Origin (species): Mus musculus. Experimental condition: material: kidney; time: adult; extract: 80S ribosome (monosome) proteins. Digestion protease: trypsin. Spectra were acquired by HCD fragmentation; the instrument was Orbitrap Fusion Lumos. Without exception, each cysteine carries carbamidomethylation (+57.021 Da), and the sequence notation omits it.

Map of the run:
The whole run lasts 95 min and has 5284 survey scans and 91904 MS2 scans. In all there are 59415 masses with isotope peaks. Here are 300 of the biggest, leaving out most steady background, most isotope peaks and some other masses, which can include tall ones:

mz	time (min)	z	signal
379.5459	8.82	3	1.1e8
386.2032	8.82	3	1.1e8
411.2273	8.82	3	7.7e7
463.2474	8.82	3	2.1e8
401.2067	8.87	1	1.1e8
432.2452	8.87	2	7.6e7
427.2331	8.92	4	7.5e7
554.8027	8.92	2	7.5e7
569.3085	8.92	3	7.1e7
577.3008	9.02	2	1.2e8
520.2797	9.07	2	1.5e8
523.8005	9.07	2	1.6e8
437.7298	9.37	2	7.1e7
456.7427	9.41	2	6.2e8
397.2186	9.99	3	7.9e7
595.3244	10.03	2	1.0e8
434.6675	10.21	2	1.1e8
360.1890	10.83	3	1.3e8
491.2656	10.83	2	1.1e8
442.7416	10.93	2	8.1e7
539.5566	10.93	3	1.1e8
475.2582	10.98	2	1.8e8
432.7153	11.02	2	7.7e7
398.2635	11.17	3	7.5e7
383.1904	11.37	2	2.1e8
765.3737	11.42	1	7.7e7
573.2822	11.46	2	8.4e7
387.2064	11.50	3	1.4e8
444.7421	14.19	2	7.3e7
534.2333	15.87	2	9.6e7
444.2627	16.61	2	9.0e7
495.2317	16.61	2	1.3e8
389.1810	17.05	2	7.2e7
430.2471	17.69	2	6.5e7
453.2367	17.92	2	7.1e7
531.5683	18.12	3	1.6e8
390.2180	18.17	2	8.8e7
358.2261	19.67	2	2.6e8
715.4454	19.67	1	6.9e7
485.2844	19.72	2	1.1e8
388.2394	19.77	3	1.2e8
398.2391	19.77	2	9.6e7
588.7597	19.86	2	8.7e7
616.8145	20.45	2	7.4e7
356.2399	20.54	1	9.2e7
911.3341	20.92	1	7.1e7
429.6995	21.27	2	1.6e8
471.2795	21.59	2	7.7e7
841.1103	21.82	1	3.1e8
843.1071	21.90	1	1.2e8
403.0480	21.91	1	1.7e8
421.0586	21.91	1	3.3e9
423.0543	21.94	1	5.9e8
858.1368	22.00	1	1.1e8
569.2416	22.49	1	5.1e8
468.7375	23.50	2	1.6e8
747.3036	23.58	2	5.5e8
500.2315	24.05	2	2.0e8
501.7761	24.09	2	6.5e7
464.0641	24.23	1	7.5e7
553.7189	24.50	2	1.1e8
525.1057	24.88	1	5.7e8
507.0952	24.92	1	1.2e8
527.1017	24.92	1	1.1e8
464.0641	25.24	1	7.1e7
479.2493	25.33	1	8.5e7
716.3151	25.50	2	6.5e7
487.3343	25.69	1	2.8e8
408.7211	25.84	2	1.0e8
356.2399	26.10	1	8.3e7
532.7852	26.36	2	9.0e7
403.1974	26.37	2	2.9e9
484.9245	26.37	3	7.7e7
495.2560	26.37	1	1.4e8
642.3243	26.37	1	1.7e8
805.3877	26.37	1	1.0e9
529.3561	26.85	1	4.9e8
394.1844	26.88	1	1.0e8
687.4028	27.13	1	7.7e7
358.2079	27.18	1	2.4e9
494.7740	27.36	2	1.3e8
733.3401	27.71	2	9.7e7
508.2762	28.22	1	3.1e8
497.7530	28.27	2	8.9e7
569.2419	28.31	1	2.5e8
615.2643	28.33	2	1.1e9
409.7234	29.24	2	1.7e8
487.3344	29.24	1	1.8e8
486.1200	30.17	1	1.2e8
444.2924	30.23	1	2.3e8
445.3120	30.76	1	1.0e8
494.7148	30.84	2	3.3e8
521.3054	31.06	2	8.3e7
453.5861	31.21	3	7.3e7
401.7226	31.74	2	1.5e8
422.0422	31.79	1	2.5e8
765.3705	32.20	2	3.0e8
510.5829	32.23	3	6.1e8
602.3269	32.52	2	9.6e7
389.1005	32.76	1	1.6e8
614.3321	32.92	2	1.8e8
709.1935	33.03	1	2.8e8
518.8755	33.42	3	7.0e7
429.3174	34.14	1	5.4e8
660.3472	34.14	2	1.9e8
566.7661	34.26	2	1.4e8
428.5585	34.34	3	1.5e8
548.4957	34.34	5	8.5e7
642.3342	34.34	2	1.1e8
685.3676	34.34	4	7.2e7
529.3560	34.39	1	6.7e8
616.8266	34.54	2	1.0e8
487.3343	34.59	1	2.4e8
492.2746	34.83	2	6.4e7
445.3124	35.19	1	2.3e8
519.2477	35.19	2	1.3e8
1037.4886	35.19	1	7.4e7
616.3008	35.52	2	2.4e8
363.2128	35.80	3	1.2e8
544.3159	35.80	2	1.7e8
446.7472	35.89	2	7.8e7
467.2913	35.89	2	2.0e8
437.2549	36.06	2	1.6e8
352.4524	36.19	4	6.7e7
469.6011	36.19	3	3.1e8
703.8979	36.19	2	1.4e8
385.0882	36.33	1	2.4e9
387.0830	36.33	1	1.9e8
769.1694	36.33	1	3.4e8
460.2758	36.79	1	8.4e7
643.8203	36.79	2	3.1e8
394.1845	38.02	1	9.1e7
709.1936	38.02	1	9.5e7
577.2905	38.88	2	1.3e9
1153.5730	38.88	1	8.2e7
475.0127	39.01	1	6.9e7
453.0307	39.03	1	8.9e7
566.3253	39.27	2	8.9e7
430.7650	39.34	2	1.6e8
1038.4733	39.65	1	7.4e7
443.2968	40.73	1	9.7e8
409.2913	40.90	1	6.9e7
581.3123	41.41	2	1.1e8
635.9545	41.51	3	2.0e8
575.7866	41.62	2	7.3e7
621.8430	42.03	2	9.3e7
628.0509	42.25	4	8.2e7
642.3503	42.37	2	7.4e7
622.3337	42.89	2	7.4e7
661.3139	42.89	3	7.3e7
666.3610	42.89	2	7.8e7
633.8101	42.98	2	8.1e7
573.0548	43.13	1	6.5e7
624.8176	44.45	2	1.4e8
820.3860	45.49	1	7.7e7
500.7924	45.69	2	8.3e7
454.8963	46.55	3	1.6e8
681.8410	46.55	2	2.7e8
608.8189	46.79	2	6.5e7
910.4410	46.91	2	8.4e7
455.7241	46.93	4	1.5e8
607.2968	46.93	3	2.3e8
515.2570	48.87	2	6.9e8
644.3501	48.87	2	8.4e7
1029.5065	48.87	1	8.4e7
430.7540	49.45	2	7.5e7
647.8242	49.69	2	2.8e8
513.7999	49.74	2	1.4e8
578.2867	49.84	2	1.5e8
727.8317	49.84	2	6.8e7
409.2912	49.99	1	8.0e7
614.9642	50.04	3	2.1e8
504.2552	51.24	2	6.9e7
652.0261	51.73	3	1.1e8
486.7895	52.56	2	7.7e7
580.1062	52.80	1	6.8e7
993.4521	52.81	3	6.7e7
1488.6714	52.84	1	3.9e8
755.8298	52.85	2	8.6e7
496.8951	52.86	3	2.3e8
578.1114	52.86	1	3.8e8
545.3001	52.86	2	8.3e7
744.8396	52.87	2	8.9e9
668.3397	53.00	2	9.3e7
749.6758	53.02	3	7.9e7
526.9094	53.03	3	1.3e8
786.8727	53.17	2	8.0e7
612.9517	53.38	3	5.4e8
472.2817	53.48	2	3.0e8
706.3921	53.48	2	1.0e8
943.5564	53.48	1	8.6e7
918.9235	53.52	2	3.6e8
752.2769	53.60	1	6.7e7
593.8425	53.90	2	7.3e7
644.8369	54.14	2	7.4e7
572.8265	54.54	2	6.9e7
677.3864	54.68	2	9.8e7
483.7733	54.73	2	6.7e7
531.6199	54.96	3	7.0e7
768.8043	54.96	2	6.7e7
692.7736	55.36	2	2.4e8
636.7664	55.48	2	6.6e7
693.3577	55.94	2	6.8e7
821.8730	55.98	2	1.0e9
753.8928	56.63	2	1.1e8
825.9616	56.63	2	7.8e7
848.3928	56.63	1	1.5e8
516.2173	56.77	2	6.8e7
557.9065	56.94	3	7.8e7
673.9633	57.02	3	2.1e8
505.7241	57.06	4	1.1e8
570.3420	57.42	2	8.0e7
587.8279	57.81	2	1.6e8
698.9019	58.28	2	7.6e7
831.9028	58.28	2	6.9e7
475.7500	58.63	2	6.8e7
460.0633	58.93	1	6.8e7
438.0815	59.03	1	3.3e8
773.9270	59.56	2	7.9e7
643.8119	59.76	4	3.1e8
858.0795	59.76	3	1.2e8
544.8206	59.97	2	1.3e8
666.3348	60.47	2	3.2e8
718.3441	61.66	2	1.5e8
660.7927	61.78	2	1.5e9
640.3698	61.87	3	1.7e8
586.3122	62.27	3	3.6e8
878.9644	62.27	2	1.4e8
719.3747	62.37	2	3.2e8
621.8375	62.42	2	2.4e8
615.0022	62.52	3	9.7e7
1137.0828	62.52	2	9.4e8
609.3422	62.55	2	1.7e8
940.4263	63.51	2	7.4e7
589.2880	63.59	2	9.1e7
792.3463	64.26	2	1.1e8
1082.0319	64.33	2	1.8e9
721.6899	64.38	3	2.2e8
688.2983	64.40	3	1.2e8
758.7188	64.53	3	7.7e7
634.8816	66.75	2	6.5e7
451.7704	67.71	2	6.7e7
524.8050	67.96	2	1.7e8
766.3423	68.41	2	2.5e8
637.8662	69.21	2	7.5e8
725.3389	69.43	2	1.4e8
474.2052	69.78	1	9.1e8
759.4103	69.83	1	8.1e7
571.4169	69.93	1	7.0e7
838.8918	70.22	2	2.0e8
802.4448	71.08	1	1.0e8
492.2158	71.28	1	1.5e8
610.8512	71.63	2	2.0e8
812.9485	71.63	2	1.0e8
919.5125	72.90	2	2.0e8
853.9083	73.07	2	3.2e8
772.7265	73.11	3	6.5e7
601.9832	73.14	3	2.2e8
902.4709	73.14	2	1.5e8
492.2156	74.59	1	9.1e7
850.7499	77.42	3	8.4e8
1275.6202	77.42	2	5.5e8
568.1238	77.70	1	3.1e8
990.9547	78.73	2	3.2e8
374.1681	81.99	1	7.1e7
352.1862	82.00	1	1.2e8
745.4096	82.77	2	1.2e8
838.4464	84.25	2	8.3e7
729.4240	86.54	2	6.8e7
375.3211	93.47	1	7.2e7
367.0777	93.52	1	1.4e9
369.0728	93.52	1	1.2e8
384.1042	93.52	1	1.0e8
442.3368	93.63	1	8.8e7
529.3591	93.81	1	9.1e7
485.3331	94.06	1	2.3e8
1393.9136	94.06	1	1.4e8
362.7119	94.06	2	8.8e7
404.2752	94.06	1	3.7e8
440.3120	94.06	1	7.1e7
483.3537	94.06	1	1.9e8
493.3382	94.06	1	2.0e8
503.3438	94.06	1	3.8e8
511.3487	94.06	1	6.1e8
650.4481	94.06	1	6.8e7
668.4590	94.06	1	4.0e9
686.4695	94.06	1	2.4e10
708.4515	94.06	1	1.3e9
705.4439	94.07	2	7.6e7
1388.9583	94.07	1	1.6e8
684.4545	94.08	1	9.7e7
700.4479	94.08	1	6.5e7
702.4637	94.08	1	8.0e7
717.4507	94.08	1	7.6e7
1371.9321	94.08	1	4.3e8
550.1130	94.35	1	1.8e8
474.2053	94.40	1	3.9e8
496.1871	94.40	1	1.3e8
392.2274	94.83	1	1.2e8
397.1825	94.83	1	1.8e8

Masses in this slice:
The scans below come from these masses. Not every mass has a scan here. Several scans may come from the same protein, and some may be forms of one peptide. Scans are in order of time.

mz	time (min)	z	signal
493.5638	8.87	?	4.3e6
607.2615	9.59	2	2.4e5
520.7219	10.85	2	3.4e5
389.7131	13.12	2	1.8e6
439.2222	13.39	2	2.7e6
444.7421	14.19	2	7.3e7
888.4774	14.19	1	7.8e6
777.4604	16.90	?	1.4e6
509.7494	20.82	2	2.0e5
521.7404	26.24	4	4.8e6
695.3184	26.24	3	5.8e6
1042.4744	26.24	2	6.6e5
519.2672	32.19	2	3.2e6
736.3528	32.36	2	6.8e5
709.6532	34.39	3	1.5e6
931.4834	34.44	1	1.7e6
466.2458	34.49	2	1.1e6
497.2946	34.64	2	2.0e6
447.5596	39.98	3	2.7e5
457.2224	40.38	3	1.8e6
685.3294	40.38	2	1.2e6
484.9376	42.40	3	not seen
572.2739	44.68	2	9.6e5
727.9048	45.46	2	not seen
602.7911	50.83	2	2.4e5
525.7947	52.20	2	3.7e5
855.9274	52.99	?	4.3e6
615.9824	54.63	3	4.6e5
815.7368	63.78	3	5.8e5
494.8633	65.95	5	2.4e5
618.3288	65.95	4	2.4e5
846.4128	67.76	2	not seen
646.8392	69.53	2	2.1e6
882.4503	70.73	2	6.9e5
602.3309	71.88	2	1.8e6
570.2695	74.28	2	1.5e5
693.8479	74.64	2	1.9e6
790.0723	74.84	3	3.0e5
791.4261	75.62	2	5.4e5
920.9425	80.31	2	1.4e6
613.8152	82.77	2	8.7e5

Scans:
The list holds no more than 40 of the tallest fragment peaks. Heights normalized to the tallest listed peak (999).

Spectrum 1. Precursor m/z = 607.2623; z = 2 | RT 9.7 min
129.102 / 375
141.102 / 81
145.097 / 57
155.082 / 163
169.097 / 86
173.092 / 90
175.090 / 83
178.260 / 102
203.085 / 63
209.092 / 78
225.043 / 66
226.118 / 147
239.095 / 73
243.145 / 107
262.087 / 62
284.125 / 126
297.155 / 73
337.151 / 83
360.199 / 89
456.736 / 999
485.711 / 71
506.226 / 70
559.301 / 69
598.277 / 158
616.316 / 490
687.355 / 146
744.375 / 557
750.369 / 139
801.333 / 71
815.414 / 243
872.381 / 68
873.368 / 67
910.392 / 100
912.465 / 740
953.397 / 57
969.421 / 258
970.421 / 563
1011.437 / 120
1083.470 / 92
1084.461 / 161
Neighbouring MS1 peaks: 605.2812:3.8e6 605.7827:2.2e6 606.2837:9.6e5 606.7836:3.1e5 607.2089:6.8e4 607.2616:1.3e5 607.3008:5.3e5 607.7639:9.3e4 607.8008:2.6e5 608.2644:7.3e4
Putative peptide: MATCSSDQSVK (good)
Protein: Nucleoporin SEH1 (Seh1l, Q8R2U0)
Annotation: y(1)-H2O+ (129.102), y(7)+ (750.369), y(9)+ (1011.437), y(8)+ (910.392), a(2)+ (175.090), y(9)++ (506.226), b(2)+ (203.085)
Probably co-isolated: ATEPAGAGGAAGQR, charge 2, m/z 607.30; its peaks: b(2)+ (173.092), y(3)+ (360.199), y(7)+ (616.316), y(8)+ (687.355), y(9)+ (744.375), y(10)+ (815.414), y(11)+ (912.465)

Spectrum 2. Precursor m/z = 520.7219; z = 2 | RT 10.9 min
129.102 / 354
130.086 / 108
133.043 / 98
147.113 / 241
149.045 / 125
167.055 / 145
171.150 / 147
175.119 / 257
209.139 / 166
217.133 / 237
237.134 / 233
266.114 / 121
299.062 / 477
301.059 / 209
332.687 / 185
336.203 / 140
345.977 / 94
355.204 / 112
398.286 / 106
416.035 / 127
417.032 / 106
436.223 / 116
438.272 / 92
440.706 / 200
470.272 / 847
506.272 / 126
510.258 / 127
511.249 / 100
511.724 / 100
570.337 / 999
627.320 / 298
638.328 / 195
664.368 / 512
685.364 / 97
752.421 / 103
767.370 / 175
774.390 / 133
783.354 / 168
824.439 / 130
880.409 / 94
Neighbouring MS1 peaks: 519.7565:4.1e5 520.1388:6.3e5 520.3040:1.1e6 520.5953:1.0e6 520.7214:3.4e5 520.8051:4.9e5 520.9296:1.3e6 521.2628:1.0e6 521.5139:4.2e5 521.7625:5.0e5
Putative peptide: CPTDYQEK (good)
Protein: G-protein coupled receptor-associated protein LMBRD2 (Lmbrd2, Q8C561)
Annotation: y(1)-H2O+ (129.102), y(1)+ (147.113), y(7)++ (440.706), y(6)+ (783.354), y(1)-NH3+ (130.086), precursor-H2O++ (511.724), a(1)+ (133.043), y(7)+ (880.409)

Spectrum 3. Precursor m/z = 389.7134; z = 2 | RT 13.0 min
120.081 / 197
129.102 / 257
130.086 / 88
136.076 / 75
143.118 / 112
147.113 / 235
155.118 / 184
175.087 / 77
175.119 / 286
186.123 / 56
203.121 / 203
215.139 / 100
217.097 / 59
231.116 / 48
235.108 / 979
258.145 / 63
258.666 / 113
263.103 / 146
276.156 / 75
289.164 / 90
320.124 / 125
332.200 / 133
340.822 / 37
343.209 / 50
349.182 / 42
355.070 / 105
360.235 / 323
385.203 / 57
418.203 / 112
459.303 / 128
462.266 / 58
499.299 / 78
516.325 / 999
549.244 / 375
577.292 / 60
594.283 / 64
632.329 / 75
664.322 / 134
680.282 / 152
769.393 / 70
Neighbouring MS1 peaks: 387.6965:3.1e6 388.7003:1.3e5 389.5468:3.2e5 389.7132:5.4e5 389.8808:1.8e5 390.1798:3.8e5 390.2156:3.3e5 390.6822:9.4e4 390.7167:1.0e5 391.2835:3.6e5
Putative peptide: DFGVGKR (firm)
Protein: Cytochrome P450 2A4 (Cyp2a4, P15392) (or a close relative)
Annotation: y(5)+ (516.325), a(2)+ (235.108), y(3)+ (360.235), y(1)+ (175.119), imm. F (120.081), b(2)+ (263.103), y(6)++ (332.200), y(4)+ (459.303), b(3)+ (320.124), y(5)++ (258.666), y(5)-NH3+ (499.299), int GK (186.123), y(3)-NH3+ (343.209)
Probably co-isolated: VMMEGGR, charge 2, m/z 390.18; its peaks: b(2)+ (231.116), y(3)+ (289.164), y(4)+ (418.203), y(5)+ (549.244), y(6)+ (680.282)

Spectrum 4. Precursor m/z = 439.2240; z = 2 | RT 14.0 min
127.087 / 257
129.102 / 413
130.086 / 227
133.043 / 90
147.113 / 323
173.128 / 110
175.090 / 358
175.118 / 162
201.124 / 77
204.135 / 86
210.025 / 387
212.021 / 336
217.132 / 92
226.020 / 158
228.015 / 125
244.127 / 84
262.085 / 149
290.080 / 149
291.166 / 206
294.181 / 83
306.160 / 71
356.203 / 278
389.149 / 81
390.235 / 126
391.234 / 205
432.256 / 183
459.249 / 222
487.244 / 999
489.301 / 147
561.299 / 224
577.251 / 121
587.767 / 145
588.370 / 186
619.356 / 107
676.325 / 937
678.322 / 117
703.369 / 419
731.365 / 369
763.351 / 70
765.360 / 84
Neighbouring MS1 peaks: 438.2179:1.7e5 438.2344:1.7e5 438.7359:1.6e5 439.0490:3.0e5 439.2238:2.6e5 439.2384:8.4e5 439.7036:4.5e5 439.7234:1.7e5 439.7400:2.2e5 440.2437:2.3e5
Putative peptide: CEVVVSGK (firm)
Protein: Small ribosomal subunit protein uS3 (Rps3, P62908)
Annotation: y(1)-H2O+ (129.102), y(1)+ (147.113), y(1)-NH3+ (130.086), y(3)+ (291.166), y(6)+ (588.370), b(2)+ (290.080), a(2)+ (262.085), y(5)+ (489.301), y(4)+ (390.235), a(1)+ (133.043), y(2)+ (204.135), b(3)+ (389.149)

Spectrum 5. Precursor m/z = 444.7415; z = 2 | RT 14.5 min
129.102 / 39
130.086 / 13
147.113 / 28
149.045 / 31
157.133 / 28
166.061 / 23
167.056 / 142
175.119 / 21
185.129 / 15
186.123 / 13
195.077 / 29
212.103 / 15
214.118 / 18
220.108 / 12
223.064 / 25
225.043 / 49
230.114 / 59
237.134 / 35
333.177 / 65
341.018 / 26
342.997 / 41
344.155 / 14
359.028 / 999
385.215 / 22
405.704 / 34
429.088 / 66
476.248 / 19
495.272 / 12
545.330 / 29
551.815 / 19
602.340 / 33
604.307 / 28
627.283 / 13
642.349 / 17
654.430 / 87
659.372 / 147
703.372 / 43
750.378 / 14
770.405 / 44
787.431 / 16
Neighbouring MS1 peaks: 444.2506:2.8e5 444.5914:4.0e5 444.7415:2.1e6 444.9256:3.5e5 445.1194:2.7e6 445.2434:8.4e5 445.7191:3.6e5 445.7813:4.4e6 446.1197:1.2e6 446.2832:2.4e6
Putative peptide: TQNVLGEK (firm)
Protein: Small ribosomal subunit protein uS3 (Rps3, P62908)
Annotation: y(6)+ (659.372), y(3)+ (333.177), b(2)+ (230.114), y(7)-NH3+ (770.405), y(1)-H2O+ (129.102), y(5)+ (545.330), y(1)+ (147.113), y(7)-H2O++ (385.215), y(6)-NH3+ (642.349), y(7)+ (787.431), b(2)-H2O+ (212.103), b(3)+ (344.155), y(1)-NH3+ (130.086)

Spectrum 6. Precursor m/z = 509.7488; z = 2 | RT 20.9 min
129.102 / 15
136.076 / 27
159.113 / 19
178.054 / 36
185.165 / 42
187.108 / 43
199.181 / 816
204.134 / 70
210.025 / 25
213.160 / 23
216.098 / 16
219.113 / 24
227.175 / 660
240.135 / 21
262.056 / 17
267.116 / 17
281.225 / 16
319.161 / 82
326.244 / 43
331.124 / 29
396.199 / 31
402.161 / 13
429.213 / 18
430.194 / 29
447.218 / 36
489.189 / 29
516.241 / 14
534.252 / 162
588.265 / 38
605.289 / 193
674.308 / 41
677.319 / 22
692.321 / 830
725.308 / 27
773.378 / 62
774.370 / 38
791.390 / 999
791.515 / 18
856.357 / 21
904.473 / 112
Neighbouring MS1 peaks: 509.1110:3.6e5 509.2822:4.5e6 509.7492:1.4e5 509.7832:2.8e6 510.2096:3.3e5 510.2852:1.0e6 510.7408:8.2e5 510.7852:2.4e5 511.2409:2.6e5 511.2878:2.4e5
Putative peptide: GTSEAAGAQAR (tentative)
Protein: Cap-specific mRNA (nucleoside-2'-O-)-methyltransferase 1 (mKIAA0646, Q6A027), if the peptide is right
Annotation: y(8)+ (773.378)

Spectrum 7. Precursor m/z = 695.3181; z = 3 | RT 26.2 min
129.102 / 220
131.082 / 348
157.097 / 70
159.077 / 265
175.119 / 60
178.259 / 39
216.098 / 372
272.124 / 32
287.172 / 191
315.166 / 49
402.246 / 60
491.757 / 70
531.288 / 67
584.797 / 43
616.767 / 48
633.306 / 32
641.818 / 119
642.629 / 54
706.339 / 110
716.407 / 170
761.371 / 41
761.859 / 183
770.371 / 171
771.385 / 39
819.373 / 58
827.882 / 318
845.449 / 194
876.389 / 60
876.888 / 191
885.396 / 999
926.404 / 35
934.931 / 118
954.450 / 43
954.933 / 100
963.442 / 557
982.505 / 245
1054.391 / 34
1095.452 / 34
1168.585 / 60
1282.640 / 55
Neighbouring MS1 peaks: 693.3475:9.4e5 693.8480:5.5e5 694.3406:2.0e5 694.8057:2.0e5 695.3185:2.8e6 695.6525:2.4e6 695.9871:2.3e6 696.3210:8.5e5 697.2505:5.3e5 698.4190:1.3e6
Putative peptide: SAGVDDQENWHEGKENIR (firm)
Protein: Cytosol aminopeptidase (Lap3, Q9CPY7)
Annotation: y(14)++ (885.396), y(16)++ (963.442), b(3)+ (216.098), a(2)+ (131.082), y(13)++ (827.882), b(2)+ (159.077), y(8)+ (982.505), int GV-CO (129.102), y(7)+ (845.449), y(14)-NH3++ (876.888), a(4)+ (287.172), y(12)-NH3++ (761.859), y(12)++ (770.371), y(6)+ (716.407), y(10)++ (641.818), y(15)++ (934.931), y(11)++ (706.339), y(16)-NH3++ (954.933), y(8)++ (491.757), int GV (157.097), y(4)+ (531.288), y(3)+ (402.246), y(14)-H2O++ (876.389), y(1)+ (175.119), y(9)+ (1168.585), y(13)-NH3++ (819.373), y(10)+ (1282.640), y(16)+++ (642.629), b(4)+ (315.166), y(9)++ (584.797), y(12)-H2O++ (761.371), y(10)-NH3++ (633.306), int GVD (272.124)

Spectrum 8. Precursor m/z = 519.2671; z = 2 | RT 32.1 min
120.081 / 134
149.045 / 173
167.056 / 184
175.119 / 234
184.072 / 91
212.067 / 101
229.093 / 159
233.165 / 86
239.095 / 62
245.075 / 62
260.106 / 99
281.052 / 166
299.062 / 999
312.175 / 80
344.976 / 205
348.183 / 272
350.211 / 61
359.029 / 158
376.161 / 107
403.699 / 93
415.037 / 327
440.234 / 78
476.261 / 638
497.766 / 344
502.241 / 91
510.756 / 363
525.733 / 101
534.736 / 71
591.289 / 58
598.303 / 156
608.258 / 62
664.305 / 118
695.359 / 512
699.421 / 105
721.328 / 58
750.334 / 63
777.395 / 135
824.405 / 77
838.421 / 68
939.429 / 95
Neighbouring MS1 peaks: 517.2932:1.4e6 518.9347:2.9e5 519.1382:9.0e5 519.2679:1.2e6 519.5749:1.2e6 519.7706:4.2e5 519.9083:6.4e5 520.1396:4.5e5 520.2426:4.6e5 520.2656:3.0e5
Putative peptide: (carb)-RACYGVLR (speculative)
Protein: Small ribosomal subunit protein uS3 (Rps3, P62908), if the peptide is right
Annotation: precursor-NH3++ (510.756), y(1)+ (175.119), y(7)+ (838.421), b(6)+ (750.334)

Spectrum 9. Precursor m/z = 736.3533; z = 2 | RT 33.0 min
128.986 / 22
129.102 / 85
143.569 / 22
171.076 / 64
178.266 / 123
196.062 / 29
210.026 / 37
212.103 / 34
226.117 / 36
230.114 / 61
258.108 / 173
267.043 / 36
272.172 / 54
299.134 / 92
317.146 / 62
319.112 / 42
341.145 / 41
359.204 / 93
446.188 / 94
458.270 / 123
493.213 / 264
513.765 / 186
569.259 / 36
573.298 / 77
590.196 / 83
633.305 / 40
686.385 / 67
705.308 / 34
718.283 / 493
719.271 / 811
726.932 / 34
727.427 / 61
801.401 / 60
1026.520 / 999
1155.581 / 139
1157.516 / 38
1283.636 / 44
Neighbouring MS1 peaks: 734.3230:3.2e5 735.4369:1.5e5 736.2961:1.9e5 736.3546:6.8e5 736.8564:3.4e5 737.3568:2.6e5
Putative peptide: STQEPQDIDVSPR (firm)
Protein: Cytochrome P450 2A4 (Cyp2a4, P15392)
Annotation: y(9)+ (1026.520), y(9)++ (513.765), int QE (258.108), y(4)+ (458.270), b(4)+ (446.188), y(3)+ (359.204), b(3)-H2O+ (299.134), y(5)+ (573.298), y(6)+ (686.385), b(2)-H2O+ (171.076), b(3)+ (317.146), int TQ (230.114), y(7)+ (801.401), y(2)+ (272.172), y(11)+ (1283.636), int PQD (341.145), y(11)-H2O++ (633.305), int PQDID (569.259), int PQ (226.117), int TQ-H2O (212.103)

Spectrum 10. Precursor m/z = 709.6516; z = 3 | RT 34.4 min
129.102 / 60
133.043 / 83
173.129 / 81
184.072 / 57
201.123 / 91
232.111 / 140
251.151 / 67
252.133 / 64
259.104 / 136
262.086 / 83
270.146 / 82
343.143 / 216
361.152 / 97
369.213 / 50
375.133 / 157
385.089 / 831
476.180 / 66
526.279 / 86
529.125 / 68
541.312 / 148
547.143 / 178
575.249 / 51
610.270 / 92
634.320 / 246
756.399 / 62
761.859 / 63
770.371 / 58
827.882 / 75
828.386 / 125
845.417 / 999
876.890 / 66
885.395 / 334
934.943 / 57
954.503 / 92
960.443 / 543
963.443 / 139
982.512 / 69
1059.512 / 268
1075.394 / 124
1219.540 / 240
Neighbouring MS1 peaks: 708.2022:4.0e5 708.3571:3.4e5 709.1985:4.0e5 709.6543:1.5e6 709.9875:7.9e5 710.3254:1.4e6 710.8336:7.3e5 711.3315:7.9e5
Putative peptide: (carb)-SAGVDDQENWHEGKENIR (tentative)
Protein: Cytosol aminopeptidase (Lap3, Q9CPY7), if the peptide is right
Annotation: y(14)++ (885.395), y(16)++ (963.443), b(3)+ (259.104), y(13)++ 13C (828.386), y(13)++ (827.882), y(8)+ (982.512), y(14)-NH3++ (876.890), y(12)-NH3++ (761.859), y(12)++ (770.371), b(2)-H2O+ (184.072), y(15)++ (934.943)

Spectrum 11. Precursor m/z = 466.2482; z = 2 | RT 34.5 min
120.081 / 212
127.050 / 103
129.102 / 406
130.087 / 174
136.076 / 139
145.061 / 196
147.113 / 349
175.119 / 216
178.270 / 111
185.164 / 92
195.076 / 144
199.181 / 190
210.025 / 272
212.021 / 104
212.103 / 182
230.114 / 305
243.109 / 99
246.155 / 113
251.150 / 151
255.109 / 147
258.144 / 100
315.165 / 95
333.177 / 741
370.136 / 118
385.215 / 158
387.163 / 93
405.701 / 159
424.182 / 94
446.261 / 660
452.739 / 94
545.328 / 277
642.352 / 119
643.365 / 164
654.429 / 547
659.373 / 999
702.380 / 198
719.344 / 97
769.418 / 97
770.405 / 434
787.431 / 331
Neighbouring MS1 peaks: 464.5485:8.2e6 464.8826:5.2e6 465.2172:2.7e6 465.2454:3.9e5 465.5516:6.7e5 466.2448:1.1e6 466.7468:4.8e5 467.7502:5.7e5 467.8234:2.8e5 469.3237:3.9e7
Against scan 5, the neutral mass is about 43.01 Da heavier. Recurring here: that scan's y(1)+, y(3)+, y(5)+, y(6)+ and y(7)+. Shifted by that mass: that scan's b(3)+ to 387.163.
Putative peptide: (carb)-TQNVLGEK (good)
Protein: Small ribosomal subunit protein uS3 (Rps3, P62908)
Annotation: y(6)+ (659.373), y(3)+ (333.177), y(4)+ (446.261), y(7)-NH3+ (770.405), y(1)-H2O+ (129.102), y(1)+ (147.113), y(7)+ (787.431), y(5)+ (545.328), b(1)+ (145.061), y(1)-NH3+ (130.087), y(7)-H2O++ (385.215), b(2)-H2O+ (255.109), b(3)-NH3+ (370.136), y(2)-H2O+ (258.144), int QN (243.109), y(7)-H2O+ (769.418), y(3)-H2O+ (315.165), b(3)+ (387.163)

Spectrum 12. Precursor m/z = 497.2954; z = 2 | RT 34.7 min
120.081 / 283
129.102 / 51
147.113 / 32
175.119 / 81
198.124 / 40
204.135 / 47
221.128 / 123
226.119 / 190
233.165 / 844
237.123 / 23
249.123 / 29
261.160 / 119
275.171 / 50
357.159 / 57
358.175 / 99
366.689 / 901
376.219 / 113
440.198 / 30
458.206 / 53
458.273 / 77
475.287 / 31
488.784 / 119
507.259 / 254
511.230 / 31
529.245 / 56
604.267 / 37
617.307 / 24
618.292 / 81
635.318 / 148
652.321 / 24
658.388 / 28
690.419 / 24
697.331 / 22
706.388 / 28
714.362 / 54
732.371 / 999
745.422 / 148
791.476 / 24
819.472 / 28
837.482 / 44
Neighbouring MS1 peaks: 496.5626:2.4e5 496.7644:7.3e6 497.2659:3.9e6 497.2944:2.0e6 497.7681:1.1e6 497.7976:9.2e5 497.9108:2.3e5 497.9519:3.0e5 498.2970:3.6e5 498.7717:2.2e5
Putative peptide: RFSITTLR (good)
Protein: Cytochrome P450 2A4 (Cyp2a4, P15392) (or a close relative)
Annotation: imm. F (120.081), precursor-NH3++ (488.784), y(1)+ (175.119), y(7)+ (837.482), b(7)+ (819.472), b(6)+ (706.388), y(6)+ (690.419), a(7)+ (791.476)
Probably co-isolated: FIPQMTAGK, charge 2, m/z 496.76; its peaks: y(1)+ (147.113), y(2)+ (204.135), b(2)+ (261.160), y(3)+ (275.171), y(4)+ (376.219), y(5)+ (507.259), y(6)+ (635.318), y(7)+ (732.371)

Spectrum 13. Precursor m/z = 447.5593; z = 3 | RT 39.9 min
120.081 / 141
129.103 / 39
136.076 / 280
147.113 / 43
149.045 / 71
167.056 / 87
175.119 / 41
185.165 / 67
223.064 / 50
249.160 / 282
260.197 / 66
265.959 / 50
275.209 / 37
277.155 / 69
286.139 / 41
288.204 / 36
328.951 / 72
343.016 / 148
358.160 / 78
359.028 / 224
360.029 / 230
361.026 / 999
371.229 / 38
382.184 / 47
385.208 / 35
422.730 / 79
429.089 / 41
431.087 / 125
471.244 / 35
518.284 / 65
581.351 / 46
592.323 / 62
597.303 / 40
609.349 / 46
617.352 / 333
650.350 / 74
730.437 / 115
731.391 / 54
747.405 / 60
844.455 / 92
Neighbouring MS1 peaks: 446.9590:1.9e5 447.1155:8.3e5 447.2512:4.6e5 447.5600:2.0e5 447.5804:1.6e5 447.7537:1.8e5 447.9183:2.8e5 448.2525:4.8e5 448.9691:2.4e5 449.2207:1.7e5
Putative peptide: FFSNPKDFNPK (tentative)
Protein: Cytochrome P450 2A4 (Cyp2a4, P15392) (or a close relative), if the peptide is right
Annotation: imm. F (120.081), y(1)+ (147.113), y(10)++ (597.303), y(1)-H2O+ (129.103), y(8)-H2O++ (471.244)
Probably co-isolated: VLDGIPPPYDKK, charge 3, m/z 447.92; its peaks: y(2)+ (275.209), b(4)+ (385.208), y(5)+ (650.350), y(6)+ (747.405), y(7)+ (844.455)

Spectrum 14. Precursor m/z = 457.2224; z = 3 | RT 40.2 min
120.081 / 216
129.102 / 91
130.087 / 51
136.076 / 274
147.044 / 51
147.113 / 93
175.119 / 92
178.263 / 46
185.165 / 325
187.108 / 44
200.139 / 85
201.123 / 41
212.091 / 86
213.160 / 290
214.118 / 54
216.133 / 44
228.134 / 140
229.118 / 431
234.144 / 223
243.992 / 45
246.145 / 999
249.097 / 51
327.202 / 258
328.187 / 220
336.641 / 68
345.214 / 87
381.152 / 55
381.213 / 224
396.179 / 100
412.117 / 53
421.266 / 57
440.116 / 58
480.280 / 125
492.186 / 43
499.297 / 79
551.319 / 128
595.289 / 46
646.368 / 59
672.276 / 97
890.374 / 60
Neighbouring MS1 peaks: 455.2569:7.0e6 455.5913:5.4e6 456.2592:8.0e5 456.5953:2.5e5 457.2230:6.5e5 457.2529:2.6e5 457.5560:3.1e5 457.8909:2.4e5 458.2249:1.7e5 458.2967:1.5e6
Putative peptide: YQHQDFAVFSK (firm)
Protein: Quinone oxidoreductase-like protein 2 (Cryzl2, Q3UNZ8)
Annotation: imm. Y (136.076), y(3)+ (381.213), y(2)+ (234.144), imm. F (120.081), y(5)+ (551.319), y(4)+ (480.280), b(5)+ (672.276), y(1)+ (147.113), y(1)-H2O+ (129.102), b(5)++ (336.641), b(7)+ (890.374), int HQD (381.152), y(1)-NH3+ (130.087), y(10)-NH3++ (595.289), y(2)-H2O+ (216.133)

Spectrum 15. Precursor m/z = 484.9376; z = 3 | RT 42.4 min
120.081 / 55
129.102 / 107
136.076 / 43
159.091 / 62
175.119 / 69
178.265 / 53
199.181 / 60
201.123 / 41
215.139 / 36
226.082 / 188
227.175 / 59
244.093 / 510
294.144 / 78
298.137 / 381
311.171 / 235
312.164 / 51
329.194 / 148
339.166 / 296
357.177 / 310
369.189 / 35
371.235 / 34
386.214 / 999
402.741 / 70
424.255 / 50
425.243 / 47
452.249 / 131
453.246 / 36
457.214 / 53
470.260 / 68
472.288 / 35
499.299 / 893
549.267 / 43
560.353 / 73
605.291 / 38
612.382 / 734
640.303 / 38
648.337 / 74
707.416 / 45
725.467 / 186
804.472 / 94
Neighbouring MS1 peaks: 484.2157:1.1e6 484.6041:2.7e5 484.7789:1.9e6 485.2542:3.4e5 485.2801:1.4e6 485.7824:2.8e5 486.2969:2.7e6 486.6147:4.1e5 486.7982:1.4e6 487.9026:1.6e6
Putative peptide: KSDAFVPFSIGKR selected as M+1 (fair)
Protein: Cytochrome P450 2A4 (Cyp2a4, P15392), if the peptide is right
Annotation: y(7)+ (804.472), b(6)+ (648.337), y(5)+ (560.353), y(7)++ (402.741), y(1)+ (175.119), imm. F (120.081), y(6)+ (707.416), b(5)+ (549.267)

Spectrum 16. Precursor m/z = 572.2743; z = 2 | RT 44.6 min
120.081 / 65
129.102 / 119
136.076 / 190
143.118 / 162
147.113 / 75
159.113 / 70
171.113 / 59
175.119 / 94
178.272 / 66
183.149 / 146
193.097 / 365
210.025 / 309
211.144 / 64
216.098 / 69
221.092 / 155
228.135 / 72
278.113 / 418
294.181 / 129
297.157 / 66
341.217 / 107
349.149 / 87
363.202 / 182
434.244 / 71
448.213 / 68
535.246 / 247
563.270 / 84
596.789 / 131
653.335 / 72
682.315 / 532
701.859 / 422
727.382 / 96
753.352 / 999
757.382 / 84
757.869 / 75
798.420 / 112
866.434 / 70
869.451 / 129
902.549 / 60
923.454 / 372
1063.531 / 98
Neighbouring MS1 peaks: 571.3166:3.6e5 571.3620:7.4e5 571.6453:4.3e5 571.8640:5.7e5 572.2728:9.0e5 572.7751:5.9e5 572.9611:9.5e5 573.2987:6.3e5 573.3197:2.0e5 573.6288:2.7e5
Putative peptide: GYGIAFSSGER (firm)
Protein: Cytochrome P450 2A4 (Cyp2a4, P15392)
Annotation: y(7)+ (753.352), y(6)+ (682.315), b(3)+ (278.113), y(9)+ (923.454), a(2)+ (193.097), y(5)+ (535.246), imm. Y (136.076), int GI-CO (143.118), b(2)+ (221.092), y(1)+ (175.119), precursor-H2O++ (563.270), y(8)+ (866.434), y(4)+ (448.213), imm. F (120.081), int GI (171.113)

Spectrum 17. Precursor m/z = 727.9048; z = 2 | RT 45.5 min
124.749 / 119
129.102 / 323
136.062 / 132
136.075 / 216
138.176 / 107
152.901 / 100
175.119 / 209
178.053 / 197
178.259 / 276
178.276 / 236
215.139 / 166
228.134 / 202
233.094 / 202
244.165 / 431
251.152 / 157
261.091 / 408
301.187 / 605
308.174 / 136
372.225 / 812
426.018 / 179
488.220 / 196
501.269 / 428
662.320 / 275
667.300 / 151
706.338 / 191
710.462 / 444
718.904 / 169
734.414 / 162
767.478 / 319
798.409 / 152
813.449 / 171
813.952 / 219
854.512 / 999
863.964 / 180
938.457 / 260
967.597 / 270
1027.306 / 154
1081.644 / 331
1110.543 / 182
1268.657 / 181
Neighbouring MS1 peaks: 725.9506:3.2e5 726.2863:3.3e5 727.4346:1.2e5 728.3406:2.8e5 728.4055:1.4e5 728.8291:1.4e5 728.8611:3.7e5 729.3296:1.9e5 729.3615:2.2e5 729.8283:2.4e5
Putative peptide: EMLNISGPPLKAGK (good)
Protein: Cytosol aminopeptidase (Lap3, Q9CPY7)
Annotation: y(9)+ (854.512), y(7)+ (710.462), b(2)+ (261.091), y(11)+ (1081.644), y(1)-H2O+ (129.102), y(8)+ (767.478), y(10)+ (967.597), a(2)+ (233.094), b(4)+ (488.220), precursor-H2O++ (718.904)

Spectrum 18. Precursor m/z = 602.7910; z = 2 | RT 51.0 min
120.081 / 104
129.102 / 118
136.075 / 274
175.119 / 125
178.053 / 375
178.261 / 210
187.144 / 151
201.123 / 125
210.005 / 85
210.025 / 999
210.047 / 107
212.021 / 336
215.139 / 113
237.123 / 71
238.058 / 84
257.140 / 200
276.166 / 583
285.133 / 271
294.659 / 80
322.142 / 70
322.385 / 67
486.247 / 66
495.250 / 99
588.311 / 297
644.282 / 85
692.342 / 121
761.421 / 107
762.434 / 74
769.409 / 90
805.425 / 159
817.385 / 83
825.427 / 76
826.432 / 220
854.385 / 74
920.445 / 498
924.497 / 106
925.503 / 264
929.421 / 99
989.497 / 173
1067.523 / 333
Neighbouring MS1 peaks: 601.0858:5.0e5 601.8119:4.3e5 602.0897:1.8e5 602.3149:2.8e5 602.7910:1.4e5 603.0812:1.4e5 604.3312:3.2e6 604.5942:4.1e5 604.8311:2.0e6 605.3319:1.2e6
Putative peptide: HFDLMIGDTR (firm)
Protein: Transcription elongation factor, mitochondrial (Tefm, Q5SSK3)
Annotation: y(2)+ (276.166), y(8)+ (920.445), y(9)+ (1067.523), b(2)+ (285.133), a(2)+ (257.140), y(7)+ (805.425), y(1)+ (175.119), y(6)+ (692.342), imm. F (120.081), b(8)+ (929.421), b(5)+ (644.282)

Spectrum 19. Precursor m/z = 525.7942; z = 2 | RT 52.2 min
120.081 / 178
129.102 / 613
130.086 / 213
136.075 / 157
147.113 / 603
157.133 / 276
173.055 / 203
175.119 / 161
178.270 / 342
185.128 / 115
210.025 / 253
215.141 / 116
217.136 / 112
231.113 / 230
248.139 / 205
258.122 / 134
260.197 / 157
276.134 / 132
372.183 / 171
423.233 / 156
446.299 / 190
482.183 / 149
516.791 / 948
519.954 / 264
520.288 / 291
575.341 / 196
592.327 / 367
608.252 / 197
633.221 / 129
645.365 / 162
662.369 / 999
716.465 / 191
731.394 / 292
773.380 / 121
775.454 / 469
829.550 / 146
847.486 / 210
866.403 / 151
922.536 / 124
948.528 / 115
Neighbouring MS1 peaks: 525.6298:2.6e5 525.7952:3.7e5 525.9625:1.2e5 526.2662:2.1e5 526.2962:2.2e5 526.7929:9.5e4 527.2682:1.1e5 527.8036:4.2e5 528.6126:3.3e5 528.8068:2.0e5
Putative peptide: QFLSESVLK (firm)
Protein: Transcription elongation factor, mitochondrial (Tefm, Q5SSK3)
Annotation: y(6)+ (662.369), precursor-H2O++ (516.791), y(1)-H2O+ (129.102), y(1)+ (147.113), y(7)+ (775.454), y(1)-NH3+ (130.086), a(2)+ (248.139), y(5)+ (575.341), y(4)+ (446.299), imm. F (120.081), y(2)+ (260.197), b(2)-H2O+ (258.122), b(2)+ (276.134), y(8)+ (922.536), b(7)-H2O+ (773.380), y(4)-NH3++ (215.141)

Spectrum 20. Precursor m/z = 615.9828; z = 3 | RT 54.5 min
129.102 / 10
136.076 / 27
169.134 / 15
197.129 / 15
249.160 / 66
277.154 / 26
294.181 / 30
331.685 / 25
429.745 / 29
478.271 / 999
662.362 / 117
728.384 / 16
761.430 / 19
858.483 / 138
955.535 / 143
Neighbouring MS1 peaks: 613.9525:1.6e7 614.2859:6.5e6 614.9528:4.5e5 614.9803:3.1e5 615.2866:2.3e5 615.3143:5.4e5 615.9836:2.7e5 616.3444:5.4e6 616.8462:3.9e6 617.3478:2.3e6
Putative peptide: MKMPYTEAVIHEIQR (tentative)
Protein: Cytochrome P450 2A4 (Cyp2a4, P15392) (or a close relative), if the peptide is right
Annotation: imm. Y (136.076), y(12)++ (728.384)
Probably co-isolated: LYPPVPQVYR, charge 2, m/z 616.34; its peaks: b(2)+ (277.154), y(5)+ (662.362), y(6)+ (761.430), y(7)+ (858.483), y(8)+ (955.535)

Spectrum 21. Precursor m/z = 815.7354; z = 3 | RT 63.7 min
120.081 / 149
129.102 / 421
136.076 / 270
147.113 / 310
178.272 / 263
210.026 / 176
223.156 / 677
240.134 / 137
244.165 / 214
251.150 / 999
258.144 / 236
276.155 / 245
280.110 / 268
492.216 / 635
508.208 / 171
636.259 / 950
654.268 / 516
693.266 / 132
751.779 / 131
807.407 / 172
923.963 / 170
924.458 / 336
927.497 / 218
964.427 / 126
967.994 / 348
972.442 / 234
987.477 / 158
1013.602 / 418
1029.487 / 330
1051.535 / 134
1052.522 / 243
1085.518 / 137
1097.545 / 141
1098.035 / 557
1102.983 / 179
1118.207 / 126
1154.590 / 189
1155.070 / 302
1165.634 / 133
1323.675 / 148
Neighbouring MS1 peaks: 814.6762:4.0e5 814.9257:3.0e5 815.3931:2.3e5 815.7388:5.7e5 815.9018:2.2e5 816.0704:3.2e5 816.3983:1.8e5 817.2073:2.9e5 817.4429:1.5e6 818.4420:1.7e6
Putative peptide: HLMESPAN(deam)EMTPTRFAEIIEK (tentative); else HLMESPANEMTPTRFAEIIEK selected as M+1 (speculative)
The extra dalton could be deamidation or an isotope peak.
Protein: Cytosol aminopeptidase (Lap3, Q9CPY7), if the peptide is right
Annotation under the best match: b(2)+ (251.150), a(2)+ (223.156), y(19)++ (1098.035), y(1)-H2O+ (129.102), y(17)++ (967.994), y(16)++ (924.458), y(1)+ (147.113), y(2)+ (276.155), y(2)-H2O+ (258.144), b(17)++ (972.442), imm. F (120.081), b(19)++ (1085.518)

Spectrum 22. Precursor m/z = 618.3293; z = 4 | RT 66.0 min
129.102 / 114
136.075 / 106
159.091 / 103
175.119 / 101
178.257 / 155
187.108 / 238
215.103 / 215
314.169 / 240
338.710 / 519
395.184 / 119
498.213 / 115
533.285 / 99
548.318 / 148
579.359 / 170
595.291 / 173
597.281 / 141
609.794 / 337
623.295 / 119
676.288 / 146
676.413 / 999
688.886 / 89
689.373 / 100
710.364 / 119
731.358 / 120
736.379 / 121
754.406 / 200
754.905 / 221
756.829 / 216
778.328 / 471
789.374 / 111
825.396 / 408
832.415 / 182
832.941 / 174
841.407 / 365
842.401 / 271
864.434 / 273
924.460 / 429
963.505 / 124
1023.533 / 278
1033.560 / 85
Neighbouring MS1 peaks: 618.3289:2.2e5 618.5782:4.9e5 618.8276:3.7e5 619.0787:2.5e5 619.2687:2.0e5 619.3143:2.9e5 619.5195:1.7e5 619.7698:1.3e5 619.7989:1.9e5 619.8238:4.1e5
Putative peptide: WAHLDIAGVMTNKDEIPYLRK (firm)
Protein: Cytosol aminopeptidase (Lap3, Q9CPY7)
Annotation: y(5)+ (676.413), y(5)++ (338.710), b(15)++ (841.407), b(8)+ (864.434), y(12)++ 13C (754.905), y(12)++ (754.406), b(15)-H2O++ (832.415), y(4)+ (579.359), b(9)+ (963.505), b(6)+ (736.379), b(3)+ (395.184), b(5)+ (623.295), b(13)-H2O++ (710.364), y(1)-H2O+ (129.102), imm. Y (136.075), imm. W (159.091), y(11)++ (688.886), y(8)+ (1033.560)
Probably co-isolated: DVVVDLVCYR, charge 2, m/z 619.32; its peaks: y(1)+ (175.119), b(2)+ (215.103), b(3)+ (314.169), y(3)+ (498.213), y(4)+ (597.281), y(6)+ (825.396), y(7)+ (924.460), y(8)+ (1023.533)

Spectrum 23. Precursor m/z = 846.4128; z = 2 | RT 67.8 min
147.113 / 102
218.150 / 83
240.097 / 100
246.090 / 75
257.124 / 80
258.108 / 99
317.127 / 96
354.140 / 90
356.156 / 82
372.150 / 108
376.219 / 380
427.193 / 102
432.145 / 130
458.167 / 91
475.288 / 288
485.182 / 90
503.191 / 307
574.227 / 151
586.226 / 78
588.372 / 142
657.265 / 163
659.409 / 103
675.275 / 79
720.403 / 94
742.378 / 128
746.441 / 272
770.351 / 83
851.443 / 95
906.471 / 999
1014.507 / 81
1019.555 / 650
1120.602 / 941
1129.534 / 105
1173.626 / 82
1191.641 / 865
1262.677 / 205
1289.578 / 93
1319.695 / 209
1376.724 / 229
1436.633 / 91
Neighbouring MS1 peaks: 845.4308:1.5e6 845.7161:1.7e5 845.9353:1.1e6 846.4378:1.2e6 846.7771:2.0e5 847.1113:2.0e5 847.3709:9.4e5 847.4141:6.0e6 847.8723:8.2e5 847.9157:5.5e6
Putative peptide: unknown

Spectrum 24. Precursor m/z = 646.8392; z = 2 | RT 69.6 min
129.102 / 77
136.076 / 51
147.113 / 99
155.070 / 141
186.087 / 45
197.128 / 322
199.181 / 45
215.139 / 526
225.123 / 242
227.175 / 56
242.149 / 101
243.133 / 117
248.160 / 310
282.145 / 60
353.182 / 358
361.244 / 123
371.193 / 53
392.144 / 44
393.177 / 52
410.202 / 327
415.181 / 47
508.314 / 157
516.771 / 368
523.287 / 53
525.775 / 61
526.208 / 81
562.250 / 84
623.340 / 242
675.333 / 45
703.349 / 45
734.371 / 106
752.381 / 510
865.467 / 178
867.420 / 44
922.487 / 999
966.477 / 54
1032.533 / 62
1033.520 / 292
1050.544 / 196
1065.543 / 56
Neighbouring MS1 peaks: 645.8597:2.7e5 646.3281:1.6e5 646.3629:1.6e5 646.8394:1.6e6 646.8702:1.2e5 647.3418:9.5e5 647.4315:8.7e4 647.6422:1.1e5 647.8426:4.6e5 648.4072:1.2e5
Putative peptide: ELQGLEDFITK (firm)
Protein: Cytochrome P450 2A4 (Cyp2a4, P15392) (or a close relative)
Annotation: y(8)+ (922.487), a(2)+ (215.139), y(6)+ (752.381), y(9)-H2O++ (516.771), b(3)-H2O+ (353.182), b(4)-H2O+ (410.202), y(2)+ (248.160), y(9)-NH3+ (1033.520), b(2)-H2O+ (225.123), y(5)+ (623.340), y(9)+ (1050.544), y(7)+ (865.467), y(4)+ (508.314), y(3)+ (361.244), b(2)+ (243.133), y(6)-H2O+ (734.371), int LQ (242.149), y(1)+ (147.113), y(1)-H2O+ (129.102), y(9)-H2O+ (1032.533), y(9)++ (525.775), b(5)-H2O+ (523.287), b(3)+ (371.193), int GLED (415.181), int QG (186.087), int EDF (392.144)

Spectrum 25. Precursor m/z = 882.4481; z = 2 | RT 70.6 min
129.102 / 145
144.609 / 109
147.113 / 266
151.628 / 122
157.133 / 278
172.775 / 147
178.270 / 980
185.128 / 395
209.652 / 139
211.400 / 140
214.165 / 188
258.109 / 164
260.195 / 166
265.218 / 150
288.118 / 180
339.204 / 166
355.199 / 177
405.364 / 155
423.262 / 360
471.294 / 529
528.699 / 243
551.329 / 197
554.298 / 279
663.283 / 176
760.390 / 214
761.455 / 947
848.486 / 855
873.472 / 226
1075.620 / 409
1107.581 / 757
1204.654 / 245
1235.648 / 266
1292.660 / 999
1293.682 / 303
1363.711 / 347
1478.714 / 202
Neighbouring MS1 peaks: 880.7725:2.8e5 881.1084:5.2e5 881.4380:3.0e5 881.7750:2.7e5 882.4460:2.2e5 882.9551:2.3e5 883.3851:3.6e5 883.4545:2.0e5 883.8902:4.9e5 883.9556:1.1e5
Putative peptide: ALTDAGCNLSPLQYIK (firm)
Protein: Sec1 family domain-containing protein 1 (Scfd1, Q8BRF7)
Annotation: y(11)+ (1292.660), y(6)+ (761.455), y(7)+ (848.486), y(9)+ (1075.620), b(2)+ (185.128), y(3)+ (423.262), y(12)+ (1363.711), a(2)+ (157.133), y(1)+ (147.113), y(10)+ (1235.648), y(13)+ (1478.714), y(4)+ (551.329), int TDA (288.118), y(2)+ (260.195), int PLQ (339.204), y(1)-H2O+ (129.102)

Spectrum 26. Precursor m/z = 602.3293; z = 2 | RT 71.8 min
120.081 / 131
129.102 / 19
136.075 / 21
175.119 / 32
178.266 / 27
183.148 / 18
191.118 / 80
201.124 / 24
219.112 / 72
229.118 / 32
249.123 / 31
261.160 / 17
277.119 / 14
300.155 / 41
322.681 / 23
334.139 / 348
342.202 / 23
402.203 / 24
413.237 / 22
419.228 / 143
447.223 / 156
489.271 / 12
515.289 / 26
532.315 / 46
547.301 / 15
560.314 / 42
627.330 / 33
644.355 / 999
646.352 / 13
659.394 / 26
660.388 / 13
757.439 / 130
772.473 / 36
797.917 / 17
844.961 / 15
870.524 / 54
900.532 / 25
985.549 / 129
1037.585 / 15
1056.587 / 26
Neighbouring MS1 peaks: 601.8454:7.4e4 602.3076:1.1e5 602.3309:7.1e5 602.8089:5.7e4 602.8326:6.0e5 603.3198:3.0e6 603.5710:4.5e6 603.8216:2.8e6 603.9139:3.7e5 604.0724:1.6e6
Putative peptide: FADLIPMGLAR (firm)
Protein: Cytochrome P450 2A4 (Cyp2a4, P15392)
Annotation: y(6)+ (644.355), b(3)+ (334.139), b(4)+ (447.223), a(4)+ (419.228), imm. F (120.081), y(7)+ (757.439), y(9)+ (985.549), a(2)+ (191.118), b(2)+ (219.112), y(8)+ (870.524), int ADL (300.155), y(6)-NH3+ (627.330), y(1)+ (175.119), int DL (229.118), y(10)+ (1056.587), int DL-CO (201.124), y(6)++ (322.681), int DLI (342.202), int ADLI (413.237), y(5)+ (547.301)

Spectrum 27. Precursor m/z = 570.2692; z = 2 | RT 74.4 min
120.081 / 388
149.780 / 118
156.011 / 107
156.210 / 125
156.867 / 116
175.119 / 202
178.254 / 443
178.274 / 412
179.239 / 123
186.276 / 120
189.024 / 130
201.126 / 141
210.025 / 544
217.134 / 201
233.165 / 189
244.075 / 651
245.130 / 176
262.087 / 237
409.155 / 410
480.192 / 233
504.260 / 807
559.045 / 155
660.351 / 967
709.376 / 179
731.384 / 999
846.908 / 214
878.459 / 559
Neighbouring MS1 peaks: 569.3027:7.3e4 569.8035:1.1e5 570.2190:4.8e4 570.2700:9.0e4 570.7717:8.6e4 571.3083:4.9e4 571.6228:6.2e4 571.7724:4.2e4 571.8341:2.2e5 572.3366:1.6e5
Putative peptide: (carb)-SMFAGVPTMR (good)
Protein: Surfeit locus protein 4 (Surf4, Q64310)
Annotation: y(7)+ (731.384), y(6)+ (660.351), y(4)+ (504.260), b(2)-H2O+ (244.075), y(8)+ (878.459), b(3)+ (409.155), imm. F (120.081), b(2)+ (262.087), b(4)+ (480.192), y(1)+ (175.119)

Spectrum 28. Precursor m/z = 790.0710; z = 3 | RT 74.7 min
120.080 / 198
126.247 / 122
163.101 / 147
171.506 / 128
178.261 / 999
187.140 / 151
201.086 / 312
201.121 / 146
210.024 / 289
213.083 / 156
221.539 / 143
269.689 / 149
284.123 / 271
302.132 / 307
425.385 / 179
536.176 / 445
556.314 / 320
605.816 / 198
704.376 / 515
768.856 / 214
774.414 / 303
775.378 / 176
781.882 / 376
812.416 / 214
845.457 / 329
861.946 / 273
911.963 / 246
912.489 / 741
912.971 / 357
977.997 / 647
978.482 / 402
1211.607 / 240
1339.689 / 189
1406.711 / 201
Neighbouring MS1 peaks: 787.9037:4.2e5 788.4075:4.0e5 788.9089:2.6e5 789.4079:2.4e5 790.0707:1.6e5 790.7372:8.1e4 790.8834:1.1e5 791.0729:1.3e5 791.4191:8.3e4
Putative peptide: AETLMTVTDPVHDIAFAPNLGR (good)
Protein: Nucleoporin SEH1 (Seh1l, Q8R2U0)
Annotation: y(8)+ (845.457), y(5)+ (556.314), b(2)+ (201.086), b(3)+ (302.132), y(7)+ (774.414), b(3)-H2O+ (284.123), y(17)++ (911.963), imm. F (120.080), y(11)++ (605.816)

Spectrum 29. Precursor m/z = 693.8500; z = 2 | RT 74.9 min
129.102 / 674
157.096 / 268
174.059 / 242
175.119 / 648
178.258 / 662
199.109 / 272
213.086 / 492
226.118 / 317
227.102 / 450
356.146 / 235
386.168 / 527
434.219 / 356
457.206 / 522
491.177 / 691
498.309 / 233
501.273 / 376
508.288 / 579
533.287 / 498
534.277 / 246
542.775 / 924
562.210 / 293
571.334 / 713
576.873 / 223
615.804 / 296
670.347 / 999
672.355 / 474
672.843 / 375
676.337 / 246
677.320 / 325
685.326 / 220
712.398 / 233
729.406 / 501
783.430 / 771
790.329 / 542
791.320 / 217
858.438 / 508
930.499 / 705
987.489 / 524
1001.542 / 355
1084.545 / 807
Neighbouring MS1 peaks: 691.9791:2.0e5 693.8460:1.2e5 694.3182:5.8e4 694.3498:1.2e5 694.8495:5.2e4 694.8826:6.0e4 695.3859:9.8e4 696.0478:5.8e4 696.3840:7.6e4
Putative peptide: (carb)-INDAFLHVMQR (good)
Protein: Quinone oxidoreductase-like protein 2 (Cryzl2, Q3UNZ8)
Annotation: y(5)+ (670.347), b(9)++ (542.775), y(6)+ (783.430), y(7)+ (930.499), a(1)+ (129.102), y(1)+ (175.119), b(3)+ (386.168), b(4)+ (457.206), y(4)+ (533.287), y(8)++ (501.273), y(3)+ (434.219), y(8)+ (1001.542), y(10)++ (615.804), b(1)+ (157.096)

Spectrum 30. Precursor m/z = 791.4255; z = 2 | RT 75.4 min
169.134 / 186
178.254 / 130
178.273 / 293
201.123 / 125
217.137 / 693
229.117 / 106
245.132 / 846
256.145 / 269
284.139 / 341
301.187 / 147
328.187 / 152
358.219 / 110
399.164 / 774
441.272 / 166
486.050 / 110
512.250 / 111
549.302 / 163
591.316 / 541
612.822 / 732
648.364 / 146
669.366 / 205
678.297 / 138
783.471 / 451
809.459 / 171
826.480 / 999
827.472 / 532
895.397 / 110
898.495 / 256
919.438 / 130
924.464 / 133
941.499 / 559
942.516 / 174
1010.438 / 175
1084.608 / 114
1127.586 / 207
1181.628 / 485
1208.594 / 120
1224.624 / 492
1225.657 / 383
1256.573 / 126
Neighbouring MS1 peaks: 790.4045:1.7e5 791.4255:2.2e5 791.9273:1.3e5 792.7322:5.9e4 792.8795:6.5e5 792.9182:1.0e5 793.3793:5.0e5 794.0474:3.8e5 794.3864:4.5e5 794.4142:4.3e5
Putative peptide: IMLPWDPSGK(carb)IGPK (tentative)
Protein: Small ribosomal subunit protein uS3 (Rps3, P62908), if the peptide is right
Annotation: y(8)+ (826.480), b(2)+ (245.132), int PWD (399.164), y(11)++ (612.822), a(2)+ (217.137), y(9)+ (941.499), y(11)+ (1224.624), int PW (284.139), int PW-CO (256.145), y(10)+ (1127.586), y(12)++ (669.366), y(8)-NH3+ (809.459), y(3)+ (301.187), int LPWD (512.250), b(3)+ (358.219)

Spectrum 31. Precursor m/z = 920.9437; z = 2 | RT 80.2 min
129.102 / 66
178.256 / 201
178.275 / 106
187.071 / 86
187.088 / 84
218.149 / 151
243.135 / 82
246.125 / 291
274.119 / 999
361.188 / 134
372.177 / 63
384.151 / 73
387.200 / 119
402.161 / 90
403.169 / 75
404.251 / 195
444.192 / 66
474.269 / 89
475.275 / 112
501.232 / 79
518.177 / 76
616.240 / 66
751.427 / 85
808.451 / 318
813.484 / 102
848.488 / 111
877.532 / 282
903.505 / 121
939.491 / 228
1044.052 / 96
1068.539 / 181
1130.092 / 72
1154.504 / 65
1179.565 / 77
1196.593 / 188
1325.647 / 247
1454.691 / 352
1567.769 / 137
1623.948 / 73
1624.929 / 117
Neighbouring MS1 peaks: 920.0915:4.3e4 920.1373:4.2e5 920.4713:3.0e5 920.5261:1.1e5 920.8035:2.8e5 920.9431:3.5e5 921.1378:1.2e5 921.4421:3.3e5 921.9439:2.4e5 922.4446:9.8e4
Putative peptide: SWIEEQEMGSFLSVAK (firm)
Protein: Cytosol aminopeptidase (Lap3, Q9CPY7)
Annotation: b(2)+ (274.119), y(13)+ (1454.691), y(8)+ (808.451), a(2)+ (246.125), y(12)+ (1325.647), y(9)+ (939.491), y(4)+ (404.251), y(11)+ (1196.593), y(10)+ (1068.539), y(2)+ (218.149), y(14)+ (1567.769), b(3)+ (387.200), y(7)+ (751.427), int IE (243.135), y(11)-NH3+ (1179.565), y(1)-H2O+ (129.102), int IEE (372.177)

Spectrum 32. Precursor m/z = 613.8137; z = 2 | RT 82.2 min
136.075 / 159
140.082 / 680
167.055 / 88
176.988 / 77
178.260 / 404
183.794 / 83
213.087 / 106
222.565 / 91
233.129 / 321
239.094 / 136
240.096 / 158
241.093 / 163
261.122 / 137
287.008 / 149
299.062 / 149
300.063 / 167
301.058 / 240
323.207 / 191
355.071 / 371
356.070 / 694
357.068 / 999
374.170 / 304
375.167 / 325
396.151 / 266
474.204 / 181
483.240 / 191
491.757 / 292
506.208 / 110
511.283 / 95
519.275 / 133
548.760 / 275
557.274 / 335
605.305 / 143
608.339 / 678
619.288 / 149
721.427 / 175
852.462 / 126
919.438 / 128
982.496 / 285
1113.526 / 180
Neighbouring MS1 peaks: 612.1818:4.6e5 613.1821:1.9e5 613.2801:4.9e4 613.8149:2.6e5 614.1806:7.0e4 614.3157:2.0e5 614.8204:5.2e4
Putative peptide: INM(ox)MLANLYK (good)
Protein: Anaphase-promoting complex subunit 7 (Anapc7, Q9WVM3)
Annotation: y(5)+ (608.339), y(9)++ (557.274), b(3)+ (375.167), y(9)-NH3++ (548.760), y(9)+ (1113.526), y(6)+ (721.427), imm. Y (136.075), b(5)+ (619.288), precursor-NH3++ (605.305), y(7)+ (852.462), b(4)+ (506.208)

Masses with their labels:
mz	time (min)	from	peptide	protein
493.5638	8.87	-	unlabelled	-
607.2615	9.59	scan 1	MATCSSDQSVK	Seh1l
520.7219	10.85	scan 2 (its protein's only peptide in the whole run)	CPTDYQEK	Lmbrd2 (rests on one peptide)
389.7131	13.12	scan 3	DFGVGKR	Cyp2a4 (or a close relative)
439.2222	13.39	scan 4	CEVVVSGK	Rps3
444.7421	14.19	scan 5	TQNVLGEK	Rps3
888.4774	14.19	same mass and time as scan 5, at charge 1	TQNVLGEK	Rps3
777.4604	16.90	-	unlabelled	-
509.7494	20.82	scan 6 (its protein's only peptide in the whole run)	GTSEAAGAQAR (uncertain)	Cap-specific mRNA (nucleoside-2'-O-)-methyltransferase 1 (Q6A027), if the peptide is right (rests on one peptide)
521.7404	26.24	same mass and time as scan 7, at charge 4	SAGVDDQENWHEGKENIR	Lap3
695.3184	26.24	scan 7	SAGVDDQENWHEGKENIR	Lap3
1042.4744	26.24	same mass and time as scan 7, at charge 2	SAGVDDQENWHEGKENIR	Lap3
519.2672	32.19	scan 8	(carb)-RACYGVLR (only a guess)	Rps3, if the peptide is right
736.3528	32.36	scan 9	STQEPQDIDVSPR	Cyp2a4
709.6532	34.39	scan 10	(carb)-SAGVDDQENWHEGKENIR (only a guess)	Lap3, if the peptide is right
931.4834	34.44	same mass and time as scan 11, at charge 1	(carb)-TQNVLGEK	Rps3
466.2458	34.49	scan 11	(carb)-TQNVLGEK	Rps3
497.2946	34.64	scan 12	RFSITTLR	Cyp2a4 (or a close relative)
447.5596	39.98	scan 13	FFSNPKDFNPK (uncertain)	Cyp2a4 (or a close relative), if the peptide is right
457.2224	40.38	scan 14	YQHQDFAVFSK	Cryzl2
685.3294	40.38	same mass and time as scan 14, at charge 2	YQHQDFAVFSK	Cryzl2
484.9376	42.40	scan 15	KSDAFVPFSIGKR selected as M+1 (uncertain)	Cyp2a4, if the peptide is right
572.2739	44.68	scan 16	GYGIAFSSGER	Cyp2a4
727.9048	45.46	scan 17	EMLNISGPPLKAGK	Lap3
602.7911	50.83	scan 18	HFDLMIGDTR	Tefm
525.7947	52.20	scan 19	QFLSESVLK	Tefm
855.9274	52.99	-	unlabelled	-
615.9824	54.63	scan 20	MKMPYTEAVIHEIQR (uncertain)	Cyp2a4 (or a close relative), if the peptide is right
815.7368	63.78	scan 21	HLMESPAN(deam)EMTPTRFAEIIEK (uncertain)	Lap3, if the peptide is right
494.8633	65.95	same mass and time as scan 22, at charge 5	WAHLDIAGVMTNKDEIPYLRK	Lap3
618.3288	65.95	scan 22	WAHLDIAGVMTNKDEIPYLRK	Lap3
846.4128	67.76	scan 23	unlabelled	-
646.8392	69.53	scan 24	ELQGLEDFITK	Cyp2a4 (or a close relative)
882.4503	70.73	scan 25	ALTDAGCNLSPLQYIK	Scfd1
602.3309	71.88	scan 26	FADLIPMGLAR	Cyp2a4
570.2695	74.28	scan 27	(carb)-SMFAGVPTMR	Surf4
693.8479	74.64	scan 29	(carb)-INDAFLHVMQR	Cryzl2
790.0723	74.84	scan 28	AETLMTVTDPVHDIAFAPNLGR	Seh1l
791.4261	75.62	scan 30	IMLPWDPSGK(carb)IGPK (only a guess)	Rps3, if the peptide is right
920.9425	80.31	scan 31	SWIEEQEMGSFLSVAK	Lap3
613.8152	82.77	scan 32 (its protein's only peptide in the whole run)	INM(ox)MLANLYK	Anapc7 (rests on one peptide)

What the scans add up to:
- Scans 1 and 28: 2 peptides of Nucleoporin SEH1 (Seh1l, Q8R2U0). These scans cover residues 27-37 and 212-233 of its 360 residues.
- Scans 3, 9, 12, 16, 24 and 26: 6 peptides of Cytochrome P450 2A4 (Cyp2a4, P15392). These scans cover residues 113-123, 129-143, 240-250, 362-372 and 464-476 of its 494 residues. 3 of the peptides could also come from a close relative. Scans 13, 15 and 20 may belong here too.
- Scans 4, 5 and 11: 2 peptides of Small ribosomal subunit protein uS3 (Rps3, P62908). These scans cover residues 55-62 and 134-141 of its 243 residues. Scans 8 and 30 may belong here too.
- Scans 7, 17, 22 and 31: 4 peptides of Cytosol aminopeptidase (Lap3, Q9CPY7). These scans cover residues 69-82, 105-122, 238-253 and 477-497 of its 519 residues. Scans 10 and 21 may belong here too.
- Scans 14 and 29: 2 peptides of Quinone oxidoreductase-like protein 2 (Cryzl2, Q3UNZ8). These scans cover residues 292-302 and 329-339 of its 350 residues.
- Scans 18 and 19: 2 peptides of Transcription elongation factor, mitochondrial (Tefm, Q5SSK3). These scans cover residues 286-295 and 304-312 of its 364 residues.